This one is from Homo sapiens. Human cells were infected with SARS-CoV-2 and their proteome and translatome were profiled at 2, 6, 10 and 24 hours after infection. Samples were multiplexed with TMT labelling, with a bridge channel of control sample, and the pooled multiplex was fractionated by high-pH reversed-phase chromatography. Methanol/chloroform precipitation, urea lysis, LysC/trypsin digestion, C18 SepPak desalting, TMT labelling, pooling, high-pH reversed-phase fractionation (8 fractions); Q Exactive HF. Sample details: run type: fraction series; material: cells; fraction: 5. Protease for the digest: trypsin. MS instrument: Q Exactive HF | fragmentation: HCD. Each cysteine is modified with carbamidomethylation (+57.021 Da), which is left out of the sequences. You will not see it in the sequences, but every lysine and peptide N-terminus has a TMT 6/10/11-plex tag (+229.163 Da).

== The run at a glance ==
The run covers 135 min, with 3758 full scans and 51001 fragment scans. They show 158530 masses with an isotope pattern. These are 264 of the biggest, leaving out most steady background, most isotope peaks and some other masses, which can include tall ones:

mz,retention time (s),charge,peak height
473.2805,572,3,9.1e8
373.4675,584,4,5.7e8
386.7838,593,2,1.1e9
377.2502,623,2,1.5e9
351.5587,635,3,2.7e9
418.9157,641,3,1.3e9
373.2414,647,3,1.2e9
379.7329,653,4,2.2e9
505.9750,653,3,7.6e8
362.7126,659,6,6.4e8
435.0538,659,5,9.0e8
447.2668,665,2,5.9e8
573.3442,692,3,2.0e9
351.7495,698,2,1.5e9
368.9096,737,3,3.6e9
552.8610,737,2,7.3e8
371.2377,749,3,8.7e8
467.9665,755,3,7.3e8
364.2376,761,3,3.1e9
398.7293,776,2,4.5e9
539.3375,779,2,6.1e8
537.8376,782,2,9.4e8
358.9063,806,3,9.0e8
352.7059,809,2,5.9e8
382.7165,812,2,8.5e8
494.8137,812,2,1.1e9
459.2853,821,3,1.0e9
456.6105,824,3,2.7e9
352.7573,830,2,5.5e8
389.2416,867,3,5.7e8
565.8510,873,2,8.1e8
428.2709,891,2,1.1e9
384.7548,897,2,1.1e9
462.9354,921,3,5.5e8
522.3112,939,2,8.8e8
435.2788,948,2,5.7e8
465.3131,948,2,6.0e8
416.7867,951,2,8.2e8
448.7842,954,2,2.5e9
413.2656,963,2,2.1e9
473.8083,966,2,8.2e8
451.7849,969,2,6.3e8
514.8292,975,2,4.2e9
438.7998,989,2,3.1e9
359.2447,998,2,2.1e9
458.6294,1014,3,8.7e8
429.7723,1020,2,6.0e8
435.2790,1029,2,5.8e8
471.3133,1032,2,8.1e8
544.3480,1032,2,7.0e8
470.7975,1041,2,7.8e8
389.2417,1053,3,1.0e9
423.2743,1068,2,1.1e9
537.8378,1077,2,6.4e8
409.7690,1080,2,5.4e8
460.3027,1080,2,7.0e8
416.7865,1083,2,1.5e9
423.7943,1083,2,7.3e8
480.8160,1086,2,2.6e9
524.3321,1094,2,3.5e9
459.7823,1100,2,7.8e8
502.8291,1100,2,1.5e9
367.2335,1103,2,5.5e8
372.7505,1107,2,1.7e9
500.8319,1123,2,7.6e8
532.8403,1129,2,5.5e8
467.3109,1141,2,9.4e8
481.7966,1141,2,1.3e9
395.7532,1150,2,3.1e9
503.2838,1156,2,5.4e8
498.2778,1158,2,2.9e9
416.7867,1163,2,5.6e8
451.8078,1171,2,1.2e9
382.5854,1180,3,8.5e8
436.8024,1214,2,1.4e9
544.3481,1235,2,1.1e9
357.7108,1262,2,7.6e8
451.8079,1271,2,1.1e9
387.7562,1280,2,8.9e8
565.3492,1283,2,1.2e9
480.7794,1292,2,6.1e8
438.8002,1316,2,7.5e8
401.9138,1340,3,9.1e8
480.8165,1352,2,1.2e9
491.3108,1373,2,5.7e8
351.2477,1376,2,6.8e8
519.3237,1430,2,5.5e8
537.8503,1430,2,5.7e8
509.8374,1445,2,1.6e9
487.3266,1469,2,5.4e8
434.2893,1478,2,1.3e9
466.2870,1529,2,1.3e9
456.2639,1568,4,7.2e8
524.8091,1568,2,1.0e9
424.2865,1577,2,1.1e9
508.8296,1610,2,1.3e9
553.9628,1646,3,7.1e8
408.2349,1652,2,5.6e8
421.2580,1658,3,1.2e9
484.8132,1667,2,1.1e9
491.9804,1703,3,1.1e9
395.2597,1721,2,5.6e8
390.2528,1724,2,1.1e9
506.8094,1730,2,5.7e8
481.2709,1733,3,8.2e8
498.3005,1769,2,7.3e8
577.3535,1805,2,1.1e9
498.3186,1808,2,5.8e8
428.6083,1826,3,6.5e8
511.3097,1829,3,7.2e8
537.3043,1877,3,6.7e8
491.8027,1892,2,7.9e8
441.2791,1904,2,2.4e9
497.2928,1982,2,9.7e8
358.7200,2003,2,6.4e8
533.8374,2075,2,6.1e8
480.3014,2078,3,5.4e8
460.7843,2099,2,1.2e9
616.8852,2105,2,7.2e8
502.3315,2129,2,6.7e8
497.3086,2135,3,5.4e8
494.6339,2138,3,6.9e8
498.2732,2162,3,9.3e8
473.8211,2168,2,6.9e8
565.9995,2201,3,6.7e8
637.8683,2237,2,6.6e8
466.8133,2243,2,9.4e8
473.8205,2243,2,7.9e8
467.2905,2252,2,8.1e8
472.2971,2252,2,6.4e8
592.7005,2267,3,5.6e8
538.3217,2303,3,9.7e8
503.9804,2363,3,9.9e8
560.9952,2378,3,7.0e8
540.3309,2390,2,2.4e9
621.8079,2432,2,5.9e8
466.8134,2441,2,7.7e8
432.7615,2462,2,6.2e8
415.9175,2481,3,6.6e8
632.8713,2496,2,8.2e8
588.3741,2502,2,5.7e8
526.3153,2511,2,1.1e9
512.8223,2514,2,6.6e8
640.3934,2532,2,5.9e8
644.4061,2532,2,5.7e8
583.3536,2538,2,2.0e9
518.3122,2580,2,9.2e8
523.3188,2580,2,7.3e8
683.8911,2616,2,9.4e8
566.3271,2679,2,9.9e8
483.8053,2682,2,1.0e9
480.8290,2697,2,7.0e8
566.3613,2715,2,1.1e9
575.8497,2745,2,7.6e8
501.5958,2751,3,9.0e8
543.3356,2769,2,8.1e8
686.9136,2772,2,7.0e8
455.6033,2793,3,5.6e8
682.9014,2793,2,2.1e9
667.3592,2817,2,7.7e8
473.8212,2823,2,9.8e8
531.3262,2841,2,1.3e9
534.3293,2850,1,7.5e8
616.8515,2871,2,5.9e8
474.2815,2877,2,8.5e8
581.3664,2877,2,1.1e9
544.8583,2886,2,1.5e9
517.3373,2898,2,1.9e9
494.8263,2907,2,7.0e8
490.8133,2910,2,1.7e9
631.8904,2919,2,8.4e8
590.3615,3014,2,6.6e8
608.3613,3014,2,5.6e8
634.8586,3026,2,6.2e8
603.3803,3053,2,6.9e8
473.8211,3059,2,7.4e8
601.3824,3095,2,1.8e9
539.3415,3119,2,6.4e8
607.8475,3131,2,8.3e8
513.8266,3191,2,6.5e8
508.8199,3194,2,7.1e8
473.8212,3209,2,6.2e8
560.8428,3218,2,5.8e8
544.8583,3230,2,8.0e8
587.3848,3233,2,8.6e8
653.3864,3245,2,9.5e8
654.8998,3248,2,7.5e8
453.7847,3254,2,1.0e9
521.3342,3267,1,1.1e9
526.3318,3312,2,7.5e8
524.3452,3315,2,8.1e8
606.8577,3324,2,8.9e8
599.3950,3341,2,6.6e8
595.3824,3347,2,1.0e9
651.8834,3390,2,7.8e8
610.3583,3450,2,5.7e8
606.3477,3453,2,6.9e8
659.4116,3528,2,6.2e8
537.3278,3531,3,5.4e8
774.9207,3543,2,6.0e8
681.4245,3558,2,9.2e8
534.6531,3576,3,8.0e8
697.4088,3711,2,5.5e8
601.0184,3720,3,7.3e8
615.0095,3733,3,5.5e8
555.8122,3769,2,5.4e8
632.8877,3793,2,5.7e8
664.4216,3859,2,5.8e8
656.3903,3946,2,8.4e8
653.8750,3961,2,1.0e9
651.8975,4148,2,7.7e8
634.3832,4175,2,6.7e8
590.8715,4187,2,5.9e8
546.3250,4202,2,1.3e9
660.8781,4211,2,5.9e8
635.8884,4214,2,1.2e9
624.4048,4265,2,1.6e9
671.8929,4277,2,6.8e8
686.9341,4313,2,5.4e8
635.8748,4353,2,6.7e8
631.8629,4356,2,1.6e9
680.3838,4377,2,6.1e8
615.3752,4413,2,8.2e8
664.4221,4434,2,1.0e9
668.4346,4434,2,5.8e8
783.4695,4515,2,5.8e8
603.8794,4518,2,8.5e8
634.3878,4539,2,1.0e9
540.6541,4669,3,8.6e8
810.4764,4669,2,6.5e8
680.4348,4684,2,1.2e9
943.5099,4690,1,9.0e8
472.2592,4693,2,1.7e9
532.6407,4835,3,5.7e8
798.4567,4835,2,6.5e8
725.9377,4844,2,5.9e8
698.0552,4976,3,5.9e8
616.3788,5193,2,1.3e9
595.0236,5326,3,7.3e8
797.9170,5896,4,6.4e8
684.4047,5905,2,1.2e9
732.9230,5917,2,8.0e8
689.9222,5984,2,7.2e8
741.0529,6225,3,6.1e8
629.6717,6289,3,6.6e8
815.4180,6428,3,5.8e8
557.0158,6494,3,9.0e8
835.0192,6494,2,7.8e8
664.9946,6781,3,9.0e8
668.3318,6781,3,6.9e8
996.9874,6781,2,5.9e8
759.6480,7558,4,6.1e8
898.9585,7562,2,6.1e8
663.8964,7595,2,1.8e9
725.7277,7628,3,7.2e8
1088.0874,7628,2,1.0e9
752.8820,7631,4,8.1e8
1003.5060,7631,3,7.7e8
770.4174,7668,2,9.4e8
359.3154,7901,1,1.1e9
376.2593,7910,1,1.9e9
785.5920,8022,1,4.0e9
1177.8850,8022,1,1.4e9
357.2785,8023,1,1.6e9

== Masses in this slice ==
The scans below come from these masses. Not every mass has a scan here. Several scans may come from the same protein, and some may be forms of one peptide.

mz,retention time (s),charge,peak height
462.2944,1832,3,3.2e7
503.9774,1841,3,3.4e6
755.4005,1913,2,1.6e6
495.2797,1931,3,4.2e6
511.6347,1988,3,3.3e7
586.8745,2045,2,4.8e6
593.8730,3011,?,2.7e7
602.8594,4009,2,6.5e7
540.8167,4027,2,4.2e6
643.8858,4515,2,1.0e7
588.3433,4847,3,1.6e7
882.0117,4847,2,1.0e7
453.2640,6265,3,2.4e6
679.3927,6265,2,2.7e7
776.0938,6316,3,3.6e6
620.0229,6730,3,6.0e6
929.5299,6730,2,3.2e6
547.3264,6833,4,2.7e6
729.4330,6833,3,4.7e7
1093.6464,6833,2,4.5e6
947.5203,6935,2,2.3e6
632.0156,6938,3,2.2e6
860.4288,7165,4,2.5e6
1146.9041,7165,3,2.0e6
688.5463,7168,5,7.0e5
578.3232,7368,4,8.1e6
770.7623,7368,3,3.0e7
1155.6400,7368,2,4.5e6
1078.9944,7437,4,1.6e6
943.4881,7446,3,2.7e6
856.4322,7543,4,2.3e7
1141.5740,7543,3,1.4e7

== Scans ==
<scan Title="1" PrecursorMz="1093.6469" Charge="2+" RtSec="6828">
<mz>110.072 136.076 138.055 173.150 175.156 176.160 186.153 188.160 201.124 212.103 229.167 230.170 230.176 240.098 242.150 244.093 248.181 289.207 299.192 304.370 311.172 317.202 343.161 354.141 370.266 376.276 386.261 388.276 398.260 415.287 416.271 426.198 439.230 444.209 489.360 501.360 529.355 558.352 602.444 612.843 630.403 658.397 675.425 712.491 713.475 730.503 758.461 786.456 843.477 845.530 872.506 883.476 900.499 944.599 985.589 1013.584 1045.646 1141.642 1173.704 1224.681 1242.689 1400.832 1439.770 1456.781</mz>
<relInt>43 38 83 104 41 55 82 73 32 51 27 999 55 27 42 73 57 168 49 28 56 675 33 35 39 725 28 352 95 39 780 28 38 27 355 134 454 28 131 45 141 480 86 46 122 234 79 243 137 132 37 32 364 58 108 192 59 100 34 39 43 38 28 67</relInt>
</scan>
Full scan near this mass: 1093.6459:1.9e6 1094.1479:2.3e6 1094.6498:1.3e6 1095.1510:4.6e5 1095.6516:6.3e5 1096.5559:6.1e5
Fragment assignments: intact tag (230.170); b2+ (416.271); y1+ (376.276); b1+ (317.202); b4+ (658.397); b3+ (529.355); b7+ (900.499); y2+ (489.360); a2+ (388.276); b5+ (786.456); y4+ (730.503); b8+ (1013.584); a1+ (289.207); a4+ (630.403); b6+ (843.477); a3+ (501.360); y5+ (845.530); y3+ (602.444); y4-NH3+ (713.475); a8+ (985.589); b9+ (1141.642); b2-H2O+ (398.260); a5+ (758.461); internal DQ (244.093); b12+ (1456.781); y7+ (1045.646); y6+ (944.599); y4-H2O+ (712.491); b10+ (1242.689); internal IQ (242.150); b10-H2O+ (1224.681); y11+ (1400.832); a7+ (872.506); y8+ (1173.704); internal VDQ (343.161); internal TV (201.124); b7-NH3+ (883.476); b12-NH3+ (1439.770); internal QTVD (444.209)
Call: SVIEQGGIQTVDQLIK
ID confidence: 99%
Protein: Programmed cell death 6-interacting protein (PDCD6IP, Q8WUM4)

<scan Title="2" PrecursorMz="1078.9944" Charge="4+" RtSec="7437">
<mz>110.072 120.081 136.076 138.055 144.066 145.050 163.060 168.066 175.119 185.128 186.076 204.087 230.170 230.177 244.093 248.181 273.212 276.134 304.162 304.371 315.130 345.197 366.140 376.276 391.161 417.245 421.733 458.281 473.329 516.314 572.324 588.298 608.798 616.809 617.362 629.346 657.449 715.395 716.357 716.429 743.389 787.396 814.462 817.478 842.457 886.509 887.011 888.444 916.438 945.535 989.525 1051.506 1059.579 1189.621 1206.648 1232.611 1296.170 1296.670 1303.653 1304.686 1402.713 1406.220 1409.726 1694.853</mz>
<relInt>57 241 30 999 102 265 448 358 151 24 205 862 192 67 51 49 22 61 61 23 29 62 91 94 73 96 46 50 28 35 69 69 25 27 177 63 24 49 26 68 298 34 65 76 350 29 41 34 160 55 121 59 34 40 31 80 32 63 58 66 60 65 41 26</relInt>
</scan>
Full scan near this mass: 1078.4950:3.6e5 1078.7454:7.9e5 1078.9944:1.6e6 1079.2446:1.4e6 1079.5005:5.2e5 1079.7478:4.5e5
Fragment assignments: HexNAc fragment oxonium (138.055); HexNAc oxonium (204.087); HexNAc-2H2O oxonium (168.066); b6+ (842.457); b5+ (743.389); Imm-F (120.081); HexNAc-H2O oxonium (186.076); intact tag (230.170); y5+ (617.362); y1+ (175.119); b7+ (989.525); HexNAc fragment oxonium (144.066); y3+ (417.245); HexHexNAc oxonium (366.140); b9+ (1232.611); y7+ (817.478); internal FQD (391.161); b3+ (572.324); y6+ (716.429); Y0++ (1304.686); Y1++ (1406.220); a6+ (814.462); b4+ (629.346); b1+ (345.197); internal FQ (276.134); y2+ (304.162); b11+ (1402.713); b10+ (1303.653); y8+ (945.535); internal QD (244.093); b2+ (458.281); a5+ (715.395); y10-NH3+ (1189.621); y4+ (516.314); y9+ (1059.579); y10+ (1206.648); internal QDA (315.130)
Call: DLNGNVFQDAVFN[Glycan:HexNAc2Hex8]QTVTVIER picked at isotope +2
ID confidence: 90%
Protein: Translocon-associated protein subunit alpha (SSR1, P43307)

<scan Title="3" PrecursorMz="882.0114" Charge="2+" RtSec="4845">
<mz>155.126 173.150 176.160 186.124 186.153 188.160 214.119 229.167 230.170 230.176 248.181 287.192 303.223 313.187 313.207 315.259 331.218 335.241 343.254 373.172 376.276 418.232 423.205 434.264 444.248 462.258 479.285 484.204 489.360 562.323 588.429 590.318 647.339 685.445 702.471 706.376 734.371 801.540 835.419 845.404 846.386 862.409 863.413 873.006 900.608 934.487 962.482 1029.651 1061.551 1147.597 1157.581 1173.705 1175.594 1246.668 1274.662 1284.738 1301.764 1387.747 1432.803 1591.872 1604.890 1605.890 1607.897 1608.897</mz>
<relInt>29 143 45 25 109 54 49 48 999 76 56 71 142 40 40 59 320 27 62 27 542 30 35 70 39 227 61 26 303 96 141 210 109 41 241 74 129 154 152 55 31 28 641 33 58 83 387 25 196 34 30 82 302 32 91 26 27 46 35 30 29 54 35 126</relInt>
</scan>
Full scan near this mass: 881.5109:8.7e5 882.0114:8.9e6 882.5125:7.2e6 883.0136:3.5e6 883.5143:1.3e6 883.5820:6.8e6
Fragment assignments: intact tag (230.170); b6+ (863.413); y1+ (376.276); b7+ (962.482); b1+ (331.218); y2+ (489.360); b9+ (1175.594); y4+ (702.471); b2+ (462.258); b3+ (590.318); b8+ (1061.551); y5+ (801.540); a6+ (835.419); a1+ (303.223); y3+ (588.429); b5+ (734.371); b4+ (647.339); a3+ (562.323); b10+ (1274.662); a7+ (934.487); y9+ (1173.705); a5+ (706.376); a2+ (434.264); y6+ (900.608); b6-H2O+ (845.404); internal VN (214.119); b11+ (1387.747); y4-NH3+ (685.445); internal VVN (313.187); b2-H2O+ (444.248); y11+ (1432.803); a9+ (1147.597); precursor-H2O++ (873.006); a10+ (1246.668); b6-NH3+ (846.386); b9-H2O+ (1157.581); internal GSEV (373.172); y10+ (1301.764); y10-NH3+ (1284.738); internal VN-CO (186.124); y7+ (1029.651)
Call: TMQGSEVVNVLK
ID confidence: 99%
Protein: Programmed cell death 6-interacting protein (PDCD6IP, Q8WUM4)

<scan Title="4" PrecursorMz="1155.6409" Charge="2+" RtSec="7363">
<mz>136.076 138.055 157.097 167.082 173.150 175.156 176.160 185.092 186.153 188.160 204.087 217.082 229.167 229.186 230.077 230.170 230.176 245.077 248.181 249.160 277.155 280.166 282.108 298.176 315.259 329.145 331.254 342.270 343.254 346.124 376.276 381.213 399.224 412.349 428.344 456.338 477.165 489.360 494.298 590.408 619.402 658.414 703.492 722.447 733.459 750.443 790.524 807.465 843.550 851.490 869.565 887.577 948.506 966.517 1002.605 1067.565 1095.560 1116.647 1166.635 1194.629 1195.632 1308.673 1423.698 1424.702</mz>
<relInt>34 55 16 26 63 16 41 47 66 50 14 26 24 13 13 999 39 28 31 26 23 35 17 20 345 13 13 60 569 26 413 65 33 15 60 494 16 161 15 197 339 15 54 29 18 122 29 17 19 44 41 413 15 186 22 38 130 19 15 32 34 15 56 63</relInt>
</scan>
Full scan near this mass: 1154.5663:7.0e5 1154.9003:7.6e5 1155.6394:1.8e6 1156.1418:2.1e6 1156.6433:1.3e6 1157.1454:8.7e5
Fragment assignments: intact tag (230.170); b1+ (343.254); b2+ (456.338); y6+ (887.577); y1+ (376.276); a1+ (315.259); b3+ (619.402); y3+ (590.408); b6+ (966.517); y2+ (489.360); b7+ (1095.560); b4+ (750.443); b10+ isotope (1424.702); a2+ (428.344); b10+ (1423.698); y4+ (703.492); internal PS (185.092); b5+ (851.490); y6-H2O+ (869.565); a7+ (1067.565); internal PSL-H2O (280.166); Imm-Y (136.076); b8+ isotope (1195.632); internal PSLT (399.224); b8+ (1194.629); y5+ (790.524); a4+ (722.447); internal DE (245.077); internal TDE (346.124); internal LY-CO (249.160); internal TD (217.082); internal PS-H2O (167.082); internal LY (277.155); y7+ (1002.605); internal PSL (298.176); y8+ (1116.647); internal PS-CO (157.097); internal MTDE (477.165); b6-H2O+ (948.506); a8+ (1166.635); b9+ (1308.673); internal VND (329.145); internal ND (230.077)
Call: ILYMTDEVNDPSLTIK
ID confidence: 99%
Protein: Cytochrome c oxidase subunit 2 (MT-CO2, P00403)

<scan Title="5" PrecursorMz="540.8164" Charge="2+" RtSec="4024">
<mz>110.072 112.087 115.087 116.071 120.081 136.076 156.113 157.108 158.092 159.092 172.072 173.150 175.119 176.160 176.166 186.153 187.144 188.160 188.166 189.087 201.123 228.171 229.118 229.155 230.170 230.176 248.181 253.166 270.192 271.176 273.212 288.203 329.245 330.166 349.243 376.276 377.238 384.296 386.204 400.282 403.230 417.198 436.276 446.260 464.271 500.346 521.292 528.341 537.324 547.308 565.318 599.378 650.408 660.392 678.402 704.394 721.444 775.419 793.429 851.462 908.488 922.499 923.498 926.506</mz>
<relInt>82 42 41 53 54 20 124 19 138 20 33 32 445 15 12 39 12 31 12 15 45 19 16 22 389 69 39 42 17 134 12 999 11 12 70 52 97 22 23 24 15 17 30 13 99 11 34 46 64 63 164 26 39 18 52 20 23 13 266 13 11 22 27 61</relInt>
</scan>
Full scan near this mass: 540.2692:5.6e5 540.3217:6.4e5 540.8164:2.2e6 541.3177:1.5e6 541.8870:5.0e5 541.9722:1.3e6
Fragment assignments: y2+ (288.203); y1+ (175.119); intact tag (230.170); b5+ (793.429); b3+ (565.318); y1-NH3+ (158.092); y2-NH3+ (271.176); b2+ (464.271); b1+ (377.238); a1+ (349.243); a3+ (537.324); b3-H2O+ (547.308); Imm-F (120.081); b4+ (678.402); internal ID-CO (201.123); Imm-R-NH3 (112.087); a4+ (650.408); a2+ (436.276); y3-NH3+ (386.204); y6+ (704.394); y1-H2O+ (157.108); b4-H2O+ (660.392); internal STID (417.198); y2-H2O+ (270.192); internal ID (229.118); y3+ (403.230); internal ST (189.087); b5-H2O+ (775.419); b2-H2O+ (446.260); internal TID (330.166)
Call: FSTIDLR
ID confidence: 99%
Protein: Ribosome quality control complex subunit NEMF (NEMF, O60524)

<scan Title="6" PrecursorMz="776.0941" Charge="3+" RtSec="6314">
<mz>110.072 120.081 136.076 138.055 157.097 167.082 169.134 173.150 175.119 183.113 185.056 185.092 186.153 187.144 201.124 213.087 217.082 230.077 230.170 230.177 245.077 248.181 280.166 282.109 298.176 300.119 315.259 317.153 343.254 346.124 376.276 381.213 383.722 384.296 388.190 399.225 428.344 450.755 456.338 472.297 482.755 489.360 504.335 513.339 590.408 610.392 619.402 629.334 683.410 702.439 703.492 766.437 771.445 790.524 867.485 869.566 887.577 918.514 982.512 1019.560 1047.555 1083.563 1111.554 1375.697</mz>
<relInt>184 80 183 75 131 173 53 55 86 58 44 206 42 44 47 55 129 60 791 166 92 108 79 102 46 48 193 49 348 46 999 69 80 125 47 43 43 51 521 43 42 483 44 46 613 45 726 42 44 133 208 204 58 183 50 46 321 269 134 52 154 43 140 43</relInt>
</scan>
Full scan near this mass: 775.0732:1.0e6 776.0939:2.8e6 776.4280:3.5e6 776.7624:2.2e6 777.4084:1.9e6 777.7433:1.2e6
Compared with scan 4, the neutral mass is about 15.99 Da heavier. Shared peaks include scan 4's b2+, b3+, y1+, y2+, y3+, y4+, y5+ and y6+. Moved by the same mass: scan 4's b4+ to 766.437, b5+ to 867.485, b6+ to 982.512, b7+ to 1111.554.
Fragment assignments: y1+ (376.276); intact tag (230.170); b3+ (619.402); y3+ (590.408); b2+ (456.338); y2+ (489.360); b1+ (343.254); y6+ (887.577); b6-CH4SO+ (918.514); y4+ (703.492); internal PS (185.092); b4+ (766.437); a1+ (315.259); Imm-Y (136.076); y5+ (790.524); internal PS-H2O (167.082); b7-CH4SO+ (1047.555); b7+ (1111.554); b6+ (982.512); b4-CH4SO+ (702.439); internal PS-CO (157.097); internal TD (217.082); internal DPS-H2O (282.109); internal DE (245.077); internal PSL-H2O (280.166); internal ND (230.077); internal SL-H2O (183.113); internal DP (213.087); b5+ (867.485); internal DPS (300.119); internal SL (201.124); internal PSL (298.176); internal TDE (346.124); y6-H2O+ (869.566); a2+ (428.344); b10-CH4SO+ (1375.697); a7+ (1083.563); internal PSLT (399.225)
Call: ILYM[Oxidation]TDEVNDPSLTIK
ID confidence: 99%
Protein: Cytochrome c oxidase subunit 2 (MT-CO2, P00403)

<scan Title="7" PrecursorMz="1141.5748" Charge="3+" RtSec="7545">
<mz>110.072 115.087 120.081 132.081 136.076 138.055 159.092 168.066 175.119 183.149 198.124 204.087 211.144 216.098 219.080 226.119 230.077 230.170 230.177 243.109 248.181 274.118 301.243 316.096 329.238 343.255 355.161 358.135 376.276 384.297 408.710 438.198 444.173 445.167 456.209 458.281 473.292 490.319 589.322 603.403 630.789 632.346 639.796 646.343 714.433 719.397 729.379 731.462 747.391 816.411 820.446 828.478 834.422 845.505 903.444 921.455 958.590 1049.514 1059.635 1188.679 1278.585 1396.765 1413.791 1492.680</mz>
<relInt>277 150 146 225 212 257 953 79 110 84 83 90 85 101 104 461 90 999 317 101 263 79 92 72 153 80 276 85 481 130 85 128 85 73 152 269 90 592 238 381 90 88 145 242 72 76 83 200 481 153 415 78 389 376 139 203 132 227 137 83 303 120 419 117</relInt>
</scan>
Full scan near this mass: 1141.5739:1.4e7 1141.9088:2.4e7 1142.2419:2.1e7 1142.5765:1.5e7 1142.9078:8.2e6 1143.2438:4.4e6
Fragment assignments: intact tag (230.170); Imm-W (159.092); y2+ (490.319); y1+ (376.276); b5+ (747.391); internal PQ (226.119); y10+ (1413.791); b6+ (834.422); y3+ (603.403); y5+ (845.505); b10+ (1278.585); internal PQE (355.161); b2+ (458.281); b4+ (646.343); b3+ (589.322); b8+ (1049.514); b7+ (921.455); y4+ (731.462); b1+ (329.238); b6-H2O+ (816.411); internal PQET (456.209); b7-H2O+ (903.444); y7+ (1059.635); y6+ (958.590); y10-NH3+ (1396.765); b12+ (1492.680); internal MS (219.080); internal SQ (216.098); internal QN (243.109); a1+ (301.243); internal ND (230.077); y2-NH3+ (473.292); internal IP (211.144); internal QND (358.135); internal NDVD (444.173); internal IP-CO (183.149); internal PQ-CO (198.124); b5-H2O+ (729.379); y8+ (1188.679); internal SW (274.118); y5-NH3+ (828.478); a5+ (719.397); internal SQND (445.167); y4-NH3+ (714.433)
Call: VEMGTSSQNDVDMSWIPQETLNQINK
ID confidence: 99%
Protein: Translocon-associated protein subunit alpha (SSR1, P43307)

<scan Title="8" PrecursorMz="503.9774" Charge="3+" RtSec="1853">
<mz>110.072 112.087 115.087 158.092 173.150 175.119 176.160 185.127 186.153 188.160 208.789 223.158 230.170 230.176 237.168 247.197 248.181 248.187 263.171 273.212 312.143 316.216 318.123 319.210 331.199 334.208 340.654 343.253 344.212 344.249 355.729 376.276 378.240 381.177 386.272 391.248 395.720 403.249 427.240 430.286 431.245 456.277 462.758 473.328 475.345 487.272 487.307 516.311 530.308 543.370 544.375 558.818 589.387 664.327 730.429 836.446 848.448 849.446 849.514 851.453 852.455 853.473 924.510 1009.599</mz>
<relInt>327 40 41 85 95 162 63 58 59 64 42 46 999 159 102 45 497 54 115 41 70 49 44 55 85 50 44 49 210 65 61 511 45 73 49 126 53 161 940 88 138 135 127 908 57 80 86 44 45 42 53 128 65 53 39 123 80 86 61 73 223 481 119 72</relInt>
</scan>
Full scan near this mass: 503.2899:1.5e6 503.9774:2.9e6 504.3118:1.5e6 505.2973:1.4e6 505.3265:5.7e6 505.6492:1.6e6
Fragment assignments: intact tag (230.170); b6++ (427.240); y2+ (473.328); y1+ (376.276); b6+ (853.473); b2-NH3+ (456.277); b9-H2O++ (558.818); b7++ (462.758); b6-NH3+ (836.446); b7+ (924.510); y2++ (237.168); internal PPAD (381.177); b4++ (334.208); b1+ (386.272); Imm-R-NH3 (112.087)
Call: RSPPADAIPK
ID confidence: 99%
Protein: Regulator of chromosome condensation (RCC1, P18754)

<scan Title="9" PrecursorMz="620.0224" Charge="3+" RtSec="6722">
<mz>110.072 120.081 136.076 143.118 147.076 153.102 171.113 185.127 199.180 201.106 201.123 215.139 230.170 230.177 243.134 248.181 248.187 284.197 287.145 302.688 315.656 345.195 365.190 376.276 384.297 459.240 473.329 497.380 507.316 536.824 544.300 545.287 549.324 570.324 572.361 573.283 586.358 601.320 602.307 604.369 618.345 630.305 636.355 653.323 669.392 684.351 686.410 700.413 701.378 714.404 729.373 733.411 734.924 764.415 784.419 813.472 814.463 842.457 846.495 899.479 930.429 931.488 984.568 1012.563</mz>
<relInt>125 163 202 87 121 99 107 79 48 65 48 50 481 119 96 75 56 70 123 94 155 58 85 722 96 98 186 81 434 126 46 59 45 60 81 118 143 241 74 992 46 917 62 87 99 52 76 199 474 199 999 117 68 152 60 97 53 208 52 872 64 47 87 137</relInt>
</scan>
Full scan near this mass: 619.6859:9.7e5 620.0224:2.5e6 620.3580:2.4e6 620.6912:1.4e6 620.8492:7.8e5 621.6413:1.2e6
Fragment assignments: b5+ (729.373); y3+ (604.369); b4+ (630.305); b7+ (899.479); y1+ (376.276); intact tag (230.170); a5+ (701.378); y2+ (507.316); b6+ (842.457); y11++ (700.413); y3-H2O+ (586.358); b8+ (1012.563); b3+ (573.283); y4+ (733.411); internal IG (171.113); b2+ (459.240); internal LE (243.134); y3++ (302.688); a8+ (984.568); internal IG-CO (143.118); a4+ (602.307); internal IGL (284.197); a3+ (545.287); b1+ (345.195); a6+ (814.463); y5+ (846.495); internal LE-CO (215.139)
Call: DNNGVIGLLEPMK
ID confidence: 99%
Protein: Regulator of chromosome condensation (RCC1, P18754)

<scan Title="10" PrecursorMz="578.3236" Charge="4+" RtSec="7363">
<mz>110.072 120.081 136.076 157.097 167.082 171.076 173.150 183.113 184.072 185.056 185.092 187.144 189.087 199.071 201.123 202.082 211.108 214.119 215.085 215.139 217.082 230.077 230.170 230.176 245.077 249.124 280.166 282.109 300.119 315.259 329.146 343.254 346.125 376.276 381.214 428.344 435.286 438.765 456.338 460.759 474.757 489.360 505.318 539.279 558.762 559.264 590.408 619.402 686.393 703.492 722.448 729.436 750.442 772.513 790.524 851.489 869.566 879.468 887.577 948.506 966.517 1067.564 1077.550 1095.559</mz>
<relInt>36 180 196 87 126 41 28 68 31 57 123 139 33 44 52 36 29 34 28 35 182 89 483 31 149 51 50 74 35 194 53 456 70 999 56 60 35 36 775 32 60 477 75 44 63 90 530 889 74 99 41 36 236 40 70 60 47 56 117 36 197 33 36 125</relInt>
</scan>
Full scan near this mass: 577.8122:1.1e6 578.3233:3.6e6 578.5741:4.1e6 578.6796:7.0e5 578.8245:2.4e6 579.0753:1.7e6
The same neutral mass as scan 4, at another charge and at about the same time. Recurring here: that scan's b6+, b7+, y1+, y2+, y3+, y4+, y5+ and y6+.
Fragment assignments: y1+ (376.276); b3+ (619.402); b2+ (456.338); y3+ (590.408); intact tag (230.170); y2+ (489.360); b1+ (343.254); b4+ (750.442); b6+ (966.517); Imm-Y (136.076); a1+ (315.259); internal TD (217.082); internal DE (245.077); internal LT-CO (187.144); internal PS-H2O (167.082); b7+ (1095.559); internal PS (185.092); y6+ (887.577); y4+ (703.492); internal ND (230.077); internal PS-CO (157.097); internal DPS-H2O (282.109); internal TDE (346.125); y5+ (790.524); internal SL-H2O (183.113); b5+ (851.489); a2+ (428.344); internal VND (329.146); internal SL (201.123); y6-H2O+ (869.566); internal TD-H2O (199.071); a4+ (722.448); y5-H2O+ (772.513); internal ND-CO (202.082); b6-H2O+ (948.506); b7-H2O+ (1077.550); y6-H2O++ (435.286); internal DPS (300.119); internal LT (215.139); internal VN (214.119); a7+ (1067.564); internal TD-CO (189.087)
Call: ILYMTDEVNDPSLTIK
ID confidence: 99%
Protein: Cytochrome c oxidase subunit 2 (MT-CO2, P00403)

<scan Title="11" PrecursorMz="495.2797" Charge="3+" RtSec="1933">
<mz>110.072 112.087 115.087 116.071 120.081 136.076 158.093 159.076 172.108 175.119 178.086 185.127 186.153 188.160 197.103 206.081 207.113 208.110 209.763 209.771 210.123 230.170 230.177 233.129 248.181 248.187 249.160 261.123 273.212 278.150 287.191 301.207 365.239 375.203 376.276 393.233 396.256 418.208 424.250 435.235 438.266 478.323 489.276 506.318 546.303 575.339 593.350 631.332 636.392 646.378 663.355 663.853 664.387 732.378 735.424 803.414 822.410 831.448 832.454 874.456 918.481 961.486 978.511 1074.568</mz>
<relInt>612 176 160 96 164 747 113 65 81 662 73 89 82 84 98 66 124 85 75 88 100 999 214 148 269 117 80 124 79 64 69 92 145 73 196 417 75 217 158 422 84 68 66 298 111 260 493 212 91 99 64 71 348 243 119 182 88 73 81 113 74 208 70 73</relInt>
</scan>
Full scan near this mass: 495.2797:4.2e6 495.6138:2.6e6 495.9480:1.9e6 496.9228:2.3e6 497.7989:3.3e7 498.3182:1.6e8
Fragment assignments: intact tag (230.170); Imm-Y (136.076); y1+ (175.119); b3+ (593.350); y3+ (435.235); b1+ (393.233); b4+ (664.387); b2+ (506.318); b3-H2O+ (575.339); y6-NH3+ (732.378); y3-NH3+ (418.208); y5-NH3+ (631.332); y9-NH3+ (961.486); y7-NH3+ (803.414); Imm-R-NH3 (112.087); internal PY-CO (233.129); a1+ (365.239); internal PY (261.123); b5+ (735.424); y1-NH3+ (158.093); y8-NH3+ (874.456); y10++ (546.303); b4-H2O+ (646.378); a4+ (636.392); y10-NH3+ (1074.568); y6++ (375.203); y9+ (978.511); a2+ (478.323); precursor-H2O+++ (489.276); internal SA (159.076)
Call: YLSAATGRPYR
ID confidence: 99%
Protein: Protein FMC1 homolog (FMC1, Q96HJ9)

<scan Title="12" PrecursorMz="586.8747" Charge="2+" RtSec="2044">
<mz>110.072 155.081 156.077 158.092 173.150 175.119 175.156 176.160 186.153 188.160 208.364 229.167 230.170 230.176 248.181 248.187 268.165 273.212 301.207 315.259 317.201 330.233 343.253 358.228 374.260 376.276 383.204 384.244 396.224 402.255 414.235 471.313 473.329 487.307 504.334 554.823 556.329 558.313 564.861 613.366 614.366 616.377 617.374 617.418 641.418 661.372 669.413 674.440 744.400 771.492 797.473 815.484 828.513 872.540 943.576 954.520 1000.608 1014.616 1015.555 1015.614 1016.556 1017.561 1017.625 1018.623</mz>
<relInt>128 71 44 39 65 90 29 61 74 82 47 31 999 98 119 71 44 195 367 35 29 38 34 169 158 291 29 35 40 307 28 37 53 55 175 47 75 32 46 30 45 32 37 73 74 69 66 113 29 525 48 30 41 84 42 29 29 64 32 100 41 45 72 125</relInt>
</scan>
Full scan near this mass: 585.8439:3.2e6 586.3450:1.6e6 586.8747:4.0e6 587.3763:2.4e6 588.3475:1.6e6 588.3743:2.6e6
Fragment assignments: intact tag (230.170); y5+ (771.492); b1+ (301.207); b2+ (402.255); y1+ (376.276); a1+ (273.212); y2+ (504.334); a2+ (374.260); y4+ (674.440); y6+ (872.540); b4+ (556.329); a5+ (641.418); y3+ (617.418); internal PG (155.081); b5+ (669.413); y2-NH3+ (487.307); b6+ (797.473); internal PGL (268.165); internal PGLQ (396.224); a3+ (471.313); b2-H2O+ (384.244)
Call: ATPGLQK
ID confidence: 99%
Protein: Nuclear pore complex protein Nup107 (NUP107, P57740)

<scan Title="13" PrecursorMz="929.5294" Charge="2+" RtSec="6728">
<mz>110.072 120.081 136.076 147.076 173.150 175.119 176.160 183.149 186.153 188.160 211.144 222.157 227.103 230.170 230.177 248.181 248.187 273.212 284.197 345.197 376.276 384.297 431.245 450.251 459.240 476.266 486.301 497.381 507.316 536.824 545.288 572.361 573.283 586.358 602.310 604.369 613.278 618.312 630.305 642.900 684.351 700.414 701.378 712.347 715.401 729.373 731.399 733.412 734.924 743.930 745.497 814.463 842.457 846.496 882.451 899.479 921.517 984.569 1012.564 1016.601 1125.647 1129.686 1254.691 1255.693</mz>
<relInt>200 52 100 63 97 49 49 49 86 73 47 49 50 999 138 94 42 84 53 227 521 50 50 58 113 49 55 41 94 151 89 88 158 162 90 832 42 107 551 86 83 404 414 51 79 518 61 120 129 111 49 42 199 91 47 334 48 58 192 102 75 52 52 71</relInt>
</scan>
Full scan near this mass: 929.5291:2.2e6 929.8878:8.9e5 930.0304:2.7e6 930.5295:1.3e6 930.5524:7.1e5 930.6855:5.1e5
The same neutral mass as scan 9, in a different charge state and at about the same time. Recurring here: scan 9's b7+, b8+, y1+, y2+, y3+, y4+, y5+ and y11++.
Fragment assignments: intact tag (230.170); y3+ (604.369); b4+ (630.305); y1+ (376.276); b5+ (729.373); a5+ (701.378); y11++ (700.414); b7+ (899.479); b1+ (345.197); b6+ (842.457); b8+ (1012.564); y3-H2O+ (586.358); b3+ (573.283); y4+ (733.412); b2+ (459.240); y7+ (1016.601); y2+ (507.316); y5+ (846.496); a4+ (602.310); a3+ (545.288); y4-H2O+ (715.401); b9+ (1125.647); b10+ isotope (1255.693); a8+ (984.569); internal IGL (284.197); y8+ (1129.686); b10+ (1254.691); b5-NH3+ (712.347); internal EP (227.103); a2+ (431.245); b7-NH3+ (882.451); b4-NH3+ (613.278); a6+ (814.463)
Call: DNNGVIGLLEPMK
ID confidence: 99%
Protein: Regulator of chromosome condensation (RCC1, P18754)

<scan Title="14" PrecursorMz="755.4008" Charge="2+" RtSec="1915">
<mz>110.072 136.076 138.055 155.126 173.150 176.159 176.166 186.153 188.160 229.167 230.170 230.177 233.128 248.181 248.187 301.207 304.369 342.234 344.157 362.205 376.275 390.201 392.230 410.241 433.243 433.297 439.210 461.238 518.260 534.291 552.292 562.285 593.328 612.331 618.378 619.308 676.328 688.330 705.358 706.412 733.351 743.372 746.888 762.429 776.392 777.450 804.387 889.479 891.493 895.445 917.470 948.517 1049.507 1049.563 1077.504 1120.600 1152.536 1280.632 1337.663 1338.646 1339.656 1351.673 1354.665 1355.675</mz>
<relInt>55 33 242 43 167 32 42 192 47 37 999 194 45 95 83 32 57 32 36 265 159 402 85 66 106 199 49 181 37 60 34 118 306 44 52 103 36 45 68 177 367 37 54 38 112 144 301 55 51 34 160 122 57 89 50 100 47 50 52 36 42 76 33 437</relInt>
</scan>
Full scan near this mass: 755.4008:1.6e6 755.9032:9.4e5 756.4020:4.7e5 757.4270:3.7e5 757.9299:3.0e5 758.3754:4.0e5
Fragment assignments: intact tag (230.170); b1+ (390.201); b5+ (733.351); y3+ (593.328); b6+ (804.387); a1+ (362.205); y2+ (433.297); b2+ (461.238); y4+ (706.412); b7+ (917.470); y1+ (376.275); y5+ (777.450); y7+ (948.517); b3+ (562.285); a6+ (776.392); a2+ (433.243); b4+ (619.308); y9+ (1120.600); y8+ (1049.563); a5+ (705.358); a3+ (534.291); a8+ (1049.507); a7+ (889.479); precursor-NH3++ (746.888); y6+ (891.493); b8+ (1077.504); internal ATGN (344.157); y9-NH3++ (552.292)
Call: CATGNALCGK
ID confidence: 99%
Protein: Disintegrin and metalloproteinase domain-containing protein 9 (ADAM9, Q13443)

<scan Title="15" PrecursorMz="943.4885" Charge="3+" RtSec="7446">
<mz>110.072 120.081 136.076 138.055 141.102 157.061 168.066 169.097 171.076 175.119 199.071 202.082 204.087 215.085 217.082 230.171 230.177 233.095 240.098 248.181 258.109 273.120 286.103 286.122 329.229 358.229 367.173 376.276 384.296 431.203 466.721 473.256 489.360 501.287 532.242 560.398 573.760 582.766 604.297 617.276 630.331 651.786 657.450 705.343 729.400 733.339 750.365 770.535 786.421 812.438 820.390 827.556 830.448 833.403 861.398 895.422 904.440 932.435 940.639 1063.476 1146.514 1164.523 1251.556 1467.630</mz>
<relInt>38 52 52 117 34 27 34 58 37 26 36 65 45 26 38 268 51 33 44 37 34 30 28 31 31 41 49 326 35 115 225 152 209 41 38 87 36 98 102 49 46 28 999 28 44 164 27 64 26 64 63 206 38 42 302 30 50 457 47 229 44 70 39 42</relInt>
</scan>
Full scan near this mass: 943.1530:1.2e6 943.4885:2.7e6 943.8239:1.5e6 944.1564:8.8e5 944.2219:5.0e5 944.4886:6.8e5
Fragment assignments: none
Call: no confident match

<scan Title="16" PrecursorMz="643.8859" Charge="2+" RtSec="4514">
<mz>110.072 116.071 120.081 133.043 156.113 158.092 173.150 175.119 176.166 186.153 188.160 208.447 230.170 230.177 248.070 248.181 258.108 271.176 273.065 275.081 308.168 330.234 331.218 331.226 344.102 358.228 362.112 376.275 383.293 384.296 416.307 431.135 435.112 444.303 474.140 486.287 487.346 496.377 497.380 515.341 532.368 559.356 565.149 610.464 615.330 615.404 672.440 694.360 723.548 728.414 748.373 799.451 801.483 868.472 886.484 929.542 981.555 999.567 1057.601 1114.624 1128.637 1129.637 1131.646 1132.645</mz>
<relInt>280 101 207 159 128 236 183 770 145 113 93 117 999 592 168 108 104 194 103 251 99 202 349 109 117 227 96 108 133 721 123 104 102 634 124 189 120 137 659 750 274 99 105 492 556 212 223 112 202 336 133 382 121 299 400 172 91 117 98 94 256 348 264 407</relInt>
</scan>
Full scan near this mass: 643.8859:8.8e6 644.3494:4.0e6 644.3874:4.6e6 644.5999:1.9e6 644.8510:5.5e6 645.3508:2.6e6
Fragment assignments: intact tag (230.170); y1+ (175.119); b3+ (615.330); b6+ (886.484); b5+ (799.451); b4+ (728.414); b6-H2O+ (868.472); y1-NH3+ (158.092); b1+ (358.228); y6+ (672.440); a1+ (330.234); y2-NH3+ (271.176); b2+ (486.287); y8+ (929.542); y7+ (801.483); b7+ (999.567); y5+ (559.356); b7-H2O+ (981.555)
Call: QQELASLLR
ID confidence: 99%
Protein: Pre-B-cell leukemia transcription factor-interacting protein 1 (PBXIP1, Q96AQ6)

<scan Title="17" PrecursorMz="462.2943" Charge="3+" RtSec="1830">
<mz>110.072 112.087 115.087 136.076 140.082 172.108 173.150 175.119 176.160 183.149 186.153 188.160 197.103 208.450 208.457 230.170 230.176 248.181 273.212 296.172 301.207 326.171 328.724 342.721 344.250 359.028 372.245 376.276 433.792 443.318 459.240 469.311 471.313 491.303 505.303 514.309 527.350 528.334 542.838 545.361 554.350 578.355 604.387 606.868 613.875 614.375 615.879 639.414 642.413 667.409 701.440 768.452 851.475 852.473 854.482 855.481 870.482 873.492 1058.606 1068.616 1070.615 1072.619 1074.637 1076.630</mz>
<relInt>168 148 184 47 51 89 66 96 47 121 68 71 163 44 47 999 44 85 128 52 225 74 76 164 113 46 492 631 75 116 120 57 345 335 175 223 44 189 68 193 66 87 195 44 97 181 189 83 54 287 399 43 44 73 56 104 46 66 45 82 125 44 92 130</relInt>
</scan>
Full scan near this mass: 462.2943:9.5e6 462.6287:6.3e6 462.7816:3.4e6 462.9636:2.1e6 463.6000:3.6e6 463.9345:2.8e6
Fragment assignments: intact tag (230.170); y1+ (376.276); b2+ (372.245); y4+ (701.440); b3+ (471.313); y2+ (491.303); b5-NH3+ (667.409); b1+ (301.207); y3+ (604.387); b4+ (528.334); b8++ (505.303); b5++ (342.721); Imm-R-NH3 (112.087); a1+ (273.212); a3+ (443.318); a2+ (344.250); internal PLD (326.171); y8++ (542.838)
Call: AAVGRPLDK
ID confidence: 99%
Protein: Programmed cell death 6-interacting protein (PDCD6IP, Q8WUM4)

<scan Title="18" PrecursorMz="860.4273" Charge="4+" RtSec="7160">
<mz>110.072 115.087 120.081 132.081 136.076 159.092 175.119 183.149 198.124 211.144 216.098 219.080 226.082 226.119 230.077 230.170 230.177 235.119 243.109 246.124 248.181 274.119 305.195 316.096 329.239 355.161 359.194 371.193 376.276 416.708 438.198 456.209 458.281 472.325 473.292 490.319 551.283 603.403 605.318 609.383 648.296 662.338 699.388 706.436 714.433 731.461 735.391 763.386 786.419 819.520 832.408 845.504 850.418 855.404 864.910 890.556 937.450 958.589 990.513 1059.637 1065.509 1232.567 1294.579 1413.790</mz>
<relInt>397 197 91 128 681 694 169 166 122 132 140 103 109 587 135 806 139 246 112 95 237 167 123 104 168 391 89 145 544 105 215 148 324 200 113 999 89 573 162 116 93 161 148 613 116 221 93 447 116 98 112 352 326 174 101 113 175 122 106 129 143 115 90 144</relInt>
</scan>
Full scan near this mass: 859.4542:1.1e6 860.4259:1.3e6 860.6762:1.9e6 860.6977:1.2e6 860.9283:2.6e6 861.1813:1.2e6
Against scan 7, the neutral mass is about 15.98 Da heavier. Shared peaks include that scan's y1+, y2+, y3+, y4+, y5+, y6+, y7+ and y10+. Shifted by that mass: scan 7's b5+ to 763.386, b6+ to 850.418, b7+ to 937.450, b8+ to 1065.509, b10+ to 1294.579.
Fragment assignments: y2+ (490.319); intact tag (230.170); Imm-W (159.092); internal PQ (226.119); y3+ (603.403); y1+ (376.276); b5+ (763.386); internal PQE (355.161); y5+ (845.504); b6+ (850.418); b2+ (458.281); y4+ (731.461); b7+ (937.450); b1+ (329.239); internal SW (274.119); internal IP-CO (183.149); b3+ (605.318); b4+ (662.338); internal PQET (456.209); b5-CH4SO+ (699.388); y10+ (1413.790); b8+ (1065.509); internal SQ (216.098); internal ND (230.077); internal IP (211.144); y7+ (1059.637); internal PQ-CO (198.124); y6+ (958.589); b6-CH4SO+ (786.419); y4-NH3+ (714.433); y2-NH3+ (473.292); internal QN (243.109); b6-H2O+ (832.408); internal MS (219.080); internal SW-CO (246.124); a5+ (735.391); b10+ (1294.579)
Call: VEM[Oxidation]GTSSQNDVDMSWIPQETLNQINK
ID confidence: 99%
Protein: Translocon-associated protein subunit alpha (SSR1, P43307)

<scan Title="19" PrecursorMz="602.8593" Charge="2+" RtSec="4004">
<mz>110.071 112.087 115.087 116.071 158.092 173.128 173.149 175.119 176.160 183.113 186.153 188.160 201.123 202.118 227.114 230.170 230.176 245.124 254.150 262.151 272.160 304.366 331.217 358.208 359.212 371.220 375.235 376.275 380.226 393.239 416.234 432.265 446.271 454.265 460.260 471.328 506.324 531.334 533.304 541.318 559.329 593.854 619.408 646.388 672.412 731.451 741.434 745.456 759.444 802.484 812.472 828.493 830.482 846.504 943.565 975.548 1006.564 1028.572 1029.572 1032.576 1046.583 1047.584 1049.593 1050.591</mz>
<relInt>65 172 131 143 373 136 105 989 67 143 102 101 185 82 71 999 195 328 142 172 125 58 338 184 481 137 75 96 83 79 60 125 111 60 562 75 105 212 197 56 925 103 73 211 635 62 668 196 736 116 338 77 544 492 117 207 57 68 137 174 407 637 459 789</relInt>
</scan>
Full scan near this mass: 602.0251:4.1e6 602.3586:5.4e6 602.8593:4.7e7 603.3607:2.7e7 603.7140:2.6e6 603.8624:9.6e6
Fragment assignments: intact tag (230.170); y1+ (175.119); b3+ (559.329); b5+ (759.444); b5-H2O+ (741.434); b4+ (672.412); b2+ (460.260); b6+ (830.482); y8+ (846.504); b1+ (359.212); y1-NH3+ (158.092); b6-H2O+ (812.472); a1+ (331.217); y2-NH3+ (245.124); a3+ (531.334); y6+ (646.388); y5+ (533.304); y7+ (745.456); internal TV (201.123); y3-NH3+ (358.208); y2+ (262.151); Imm-R-NH3 (112.087); internal TV-H2O (183.113); internal LSA-H2O (254.150); internal TV-CO (173.128); a2+ (432.265); internal LSA (272.160); b7+ (943.565); a6+ (802.484); y4+ (446.271); precursor-H2O++ (593.854); y8-H2O+ (828.493); y3+ (375.235); a5+ (731.451); b3-H2O+ (541.318)
Call: ETVLSALSR
ID confidence: 99%
Protein: Programmed cell death 6-interacting protein (PDCD6IP, Q8WUM4)

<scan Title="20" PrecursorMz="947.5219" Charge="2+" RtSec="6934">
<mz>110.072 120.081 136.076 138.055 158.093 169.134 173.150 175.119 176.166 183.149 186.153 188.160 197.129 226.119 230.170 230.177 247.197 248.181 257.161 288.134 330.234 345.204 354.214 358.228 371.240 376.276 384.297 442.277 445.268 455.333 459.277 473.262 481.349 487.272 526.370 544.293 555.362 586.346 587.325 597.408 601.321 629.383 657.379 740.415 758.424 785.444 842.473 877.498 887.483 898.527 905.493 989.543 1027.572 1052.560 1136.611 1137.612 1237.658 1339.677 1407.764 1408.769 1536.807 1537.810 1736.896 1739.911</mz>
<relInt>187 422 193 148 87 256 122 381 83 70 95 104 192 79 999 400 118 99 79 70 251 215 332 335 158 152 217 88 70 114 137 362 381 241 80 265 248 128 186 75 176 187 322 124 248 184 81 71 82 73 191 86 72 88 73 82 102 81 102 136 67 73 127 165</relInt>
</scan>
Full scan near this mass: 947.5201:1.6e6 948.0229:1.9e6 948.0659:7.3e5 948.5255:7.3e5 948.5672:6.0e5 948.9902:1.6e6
Fragment assignments: intact tag (230.170); Imm-F (120.081); y1+ (175.119); b1+ (358.228); y3-NH3+ (354.214); b4+ (657.379); b3+ (544.293); internal PV-CO (169.134); a1+ (330.234); b5+ (758.424); y5+ (555.362); b2+ (487.272); internal PV (197.129); b6+ (905.493); a4+ (629.383); y3+ (371.240); a2+ (459.277); y13+ isotope (1408.769); b5-H2O+ (740.415); y13+ (1407.764); y11+ (1237.658); b7+ (1052.560); y4+ (442.277); y1-NH3+ (158.093); y9+ (989.543); y10+ isotope (1137.612); b6-H2O+ (887.483); b10+ (1339.677); y8+ (842.473); y2-NH3+ (257.161); y14+ isotope (1537.810); y10+ (1136.611); a6+ (877.498); y14+ (1536.807)
Call: QEGLTFFGTELAPVR
ID confidence: 99%
Protein: Pre-B-cell leukemia transcription factor-interacting protein 1 (PBXIP1, Q96AQ6)

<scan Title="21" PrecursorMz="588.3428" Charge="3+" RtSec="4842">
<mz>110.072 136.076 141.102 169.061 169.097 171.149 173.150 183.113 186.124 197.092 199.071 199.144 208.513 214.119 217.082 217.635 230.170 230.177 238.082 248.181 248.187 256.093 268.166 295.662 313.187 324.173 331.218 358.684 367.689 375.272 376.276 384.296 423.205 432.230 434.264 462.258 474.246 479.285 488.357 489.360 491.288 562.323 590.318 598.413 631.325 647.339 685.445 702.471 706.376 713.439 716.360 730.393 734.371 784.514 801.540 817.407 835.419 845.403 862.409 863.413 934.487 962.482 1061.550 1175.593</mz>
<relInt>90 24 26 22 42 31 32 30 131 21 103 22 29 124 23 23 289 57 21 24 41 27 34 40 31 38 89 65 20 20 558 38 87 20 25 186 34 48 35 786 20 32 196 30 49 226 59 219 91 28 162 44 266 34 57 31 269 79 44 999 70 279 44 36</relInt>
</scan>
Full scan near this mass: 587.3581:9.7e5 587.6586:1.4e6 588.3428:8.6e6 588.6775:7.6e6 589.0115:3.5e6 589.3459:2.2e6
Same neutral mass as scan 3, in a different charge state and at about the same time. The peaks in common include scan 3's b6+, b7+, b8+, b9+, y1+, y2+, y4+ and y5+.
Fragment assignments: b6+ (863.413); y2+ (489.360); y1+ (376.276); intact tag (230.170); b7+ (962.482); a6+ (835.419); b5+ (734.371); b4+ (647.339); y4+ (702.471); b3+ (590.318); b2+ (462.258); b5-H2O+ (716.360); internal VN-CO (186.124); internal VN (214.119); internal SE-H2O (199.071); a5+ (706.376); b1+ (331.218); b6-H2O+ (845.403); a7+ (934.487); y4-NH3+ (685.445); y5+ (801.540); b8+ (1061.550); b9+ (1175.593); y5-NH3+ (784.514); a3+ (562.323); internal VVN (313.187); internal VV-CO (171.149); a2+ (434.264); internal SE (217.082); internal VV (199.144)
Call: TMQGSEVVNVLK
ID confidence: 99%
Protein: Programmed cell death 6-interacting protein (PDCD6IP, Q8WUM4)

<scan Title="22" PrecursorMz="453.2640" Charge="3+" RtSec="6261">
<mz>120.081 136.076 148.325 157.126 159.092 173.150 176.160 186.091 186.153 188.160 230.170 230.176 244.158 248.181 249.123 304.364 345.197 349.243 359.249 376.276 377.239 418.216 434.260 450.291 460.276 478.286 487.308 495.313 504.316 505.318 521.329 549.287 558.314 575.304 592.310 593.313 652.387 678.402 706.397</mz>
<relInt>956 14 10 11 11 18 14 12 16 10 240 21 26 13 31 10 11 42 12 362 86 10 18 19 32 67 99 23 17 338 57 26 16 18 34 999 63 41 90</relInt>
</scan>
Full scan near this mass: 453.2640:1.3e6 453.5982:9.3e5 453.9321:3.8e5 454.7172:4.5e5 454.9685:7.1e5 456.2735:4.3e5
Fragment assignments: b3+ (593.313); Imm-F (120.081); y1+ (376.276); y2+ (505.318); intact tag (230.170); y2-H2O+ (487.308); b4+ (706.397); b1+ (377.239); b2+ (478.286); y3+ (652.387); a1+ (349.243); a4+ (678.402); b2-H2O+ (460.276); y2-H2O++ (244.158); a2+ (450.291); b3-H2O+ (575.304); y1-NH3+ (359.249)
Call: FTDLFEK
ID confidence: 99%
Protein: Programmed cell death 6-interacting protein (PDCD6IP, Q8WUM4) (or a close relative)

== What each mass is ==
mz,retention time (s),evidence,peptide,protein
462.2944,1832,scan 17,AAVGRPLDK,PDCD6IP
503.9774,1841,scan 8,RSPPADAIPK,RCC1
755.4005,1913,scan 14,CATGNALCGK,ADAM9
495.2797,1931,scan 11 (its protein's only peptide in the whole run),YLSAATGRPYR,FMC1 (rests on one peptide)
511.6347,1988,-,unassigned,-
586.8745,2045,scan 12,ATPGLQK,NUP107
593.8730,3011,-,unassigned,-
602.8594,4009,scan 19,ETVLSALSR,PDCD6IP
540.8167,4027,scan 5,FSTIDLR,NEMF
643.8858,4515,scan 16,QQELASLLR,PBXIP1
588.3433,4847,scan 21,TMQGSEVVNVLK,PDCD6IP
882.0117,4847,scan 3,TMQGSEVVNVLK,PDCD6IP
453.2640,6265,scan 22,FTDLFEK,PDCD6IP (or a close relative)
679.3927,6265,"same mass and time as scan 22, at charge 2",FTDLFEK,PDCD6IP (or a close relative)
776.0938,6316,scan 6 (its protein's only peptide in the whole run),ILYM[Oxidation]TDEVNDPSLTIK,MT-CO2 (rests on one peptide)
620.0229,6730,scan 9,DNNGVIGLLEPMK,RCC1
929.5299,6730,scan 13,DNNGVIGLLEPMK,RCC1
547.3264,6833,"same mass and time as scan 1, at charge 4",SVIEQGGIQTVDQLIK,PDCD6IP
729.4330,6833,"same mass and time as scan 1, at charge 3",SVIEQGGIQTVDQLIK,PDCD6IP
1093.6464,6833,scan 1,SVIEQGGIQTVDQLIK,PDCD6IP
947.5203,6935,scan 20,QEGLTFFGTELAPVR,PBXIP1
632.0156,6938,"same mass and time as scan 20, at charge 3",QEGLTFFGTELAPVR,PBXIP1
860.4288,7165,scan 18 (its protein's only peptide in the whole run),VEM[Oxidation]GTSSQNDVDMSWIPQETLNQINK,SSR1 (rests on one peptide)
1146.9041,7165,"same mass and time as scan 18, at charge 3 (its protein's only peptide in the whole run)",VEM[Oxidation]GTSSQNDVDMSWIPQETLNQINK,SSR1 (rests on one peptide)
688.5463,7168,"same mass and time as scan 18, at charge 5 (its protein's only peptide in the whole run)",VEM[Oxidation]GTSSQNDVDMSWIPQETLNQINK,SSR1 (rests on one peptide)
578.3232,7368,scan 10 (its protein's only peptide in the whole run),ILYMTDEVNDPSLTIK,MT-CO2 (rests on one peptide)
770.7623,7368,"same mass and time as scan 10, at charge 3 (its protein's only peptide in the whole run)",ILYMTDEVNDPSLTIK,MT-CO2 (rests on one peptide)
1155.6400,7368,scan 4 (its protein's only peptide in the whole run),ILYMTDEVNDPSLTIK,MT-CO2 (rests on one peptide)
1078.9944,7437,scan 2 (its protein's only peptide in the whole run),DLNGNVFQDAVFN[Glycan:HexNAc2Hex8]QTVTVIER picked at isotope +2,SSR1 (rests on one peptide)
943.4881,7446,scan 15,unassigned,-
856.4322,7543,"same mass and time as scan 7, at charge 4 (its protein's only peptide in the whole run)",VEMGTSSQNDVDMSWIPQETLNQINK,SSR1 (rests on one peptide)
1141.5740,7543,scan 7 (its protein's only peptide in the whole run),VEMGTSSQNDVDMSWIPQETLNQINK,SSR1 (rests on one peptide)

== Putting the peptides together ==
- Scans 1, 3, 17, 19, 21 and 22: 5 peptides of Programmed cell death 6-interacting protein (PDCD6IP, Q8WUM4). These scans cover residues 52-60, 165-173, 351-357, 423-438 and 542-553 of its 868 residues. 1 of the peptides could also come from a close relative.
- Scans 2, 7 and 18: 2 peptides of Translocon-associated protein subunit alpha (SSR1, P43307). These scans cover residues 179-199 and 241-266 of its 286 residues.
- Scans 8, 9 and 13: 2 peptides of Regulator of chromosome condensation (RCC1, P18754). These scans cover residues 10-19 and 148-160 of its 421 residues.
- Scans 16 and 20: 2 peptides of Pre-B-cell leukemia transcription factor-interacting protein 1 (PBXIP1, Q96AQ6). These scans cover residues 597-620 of its 731 residues.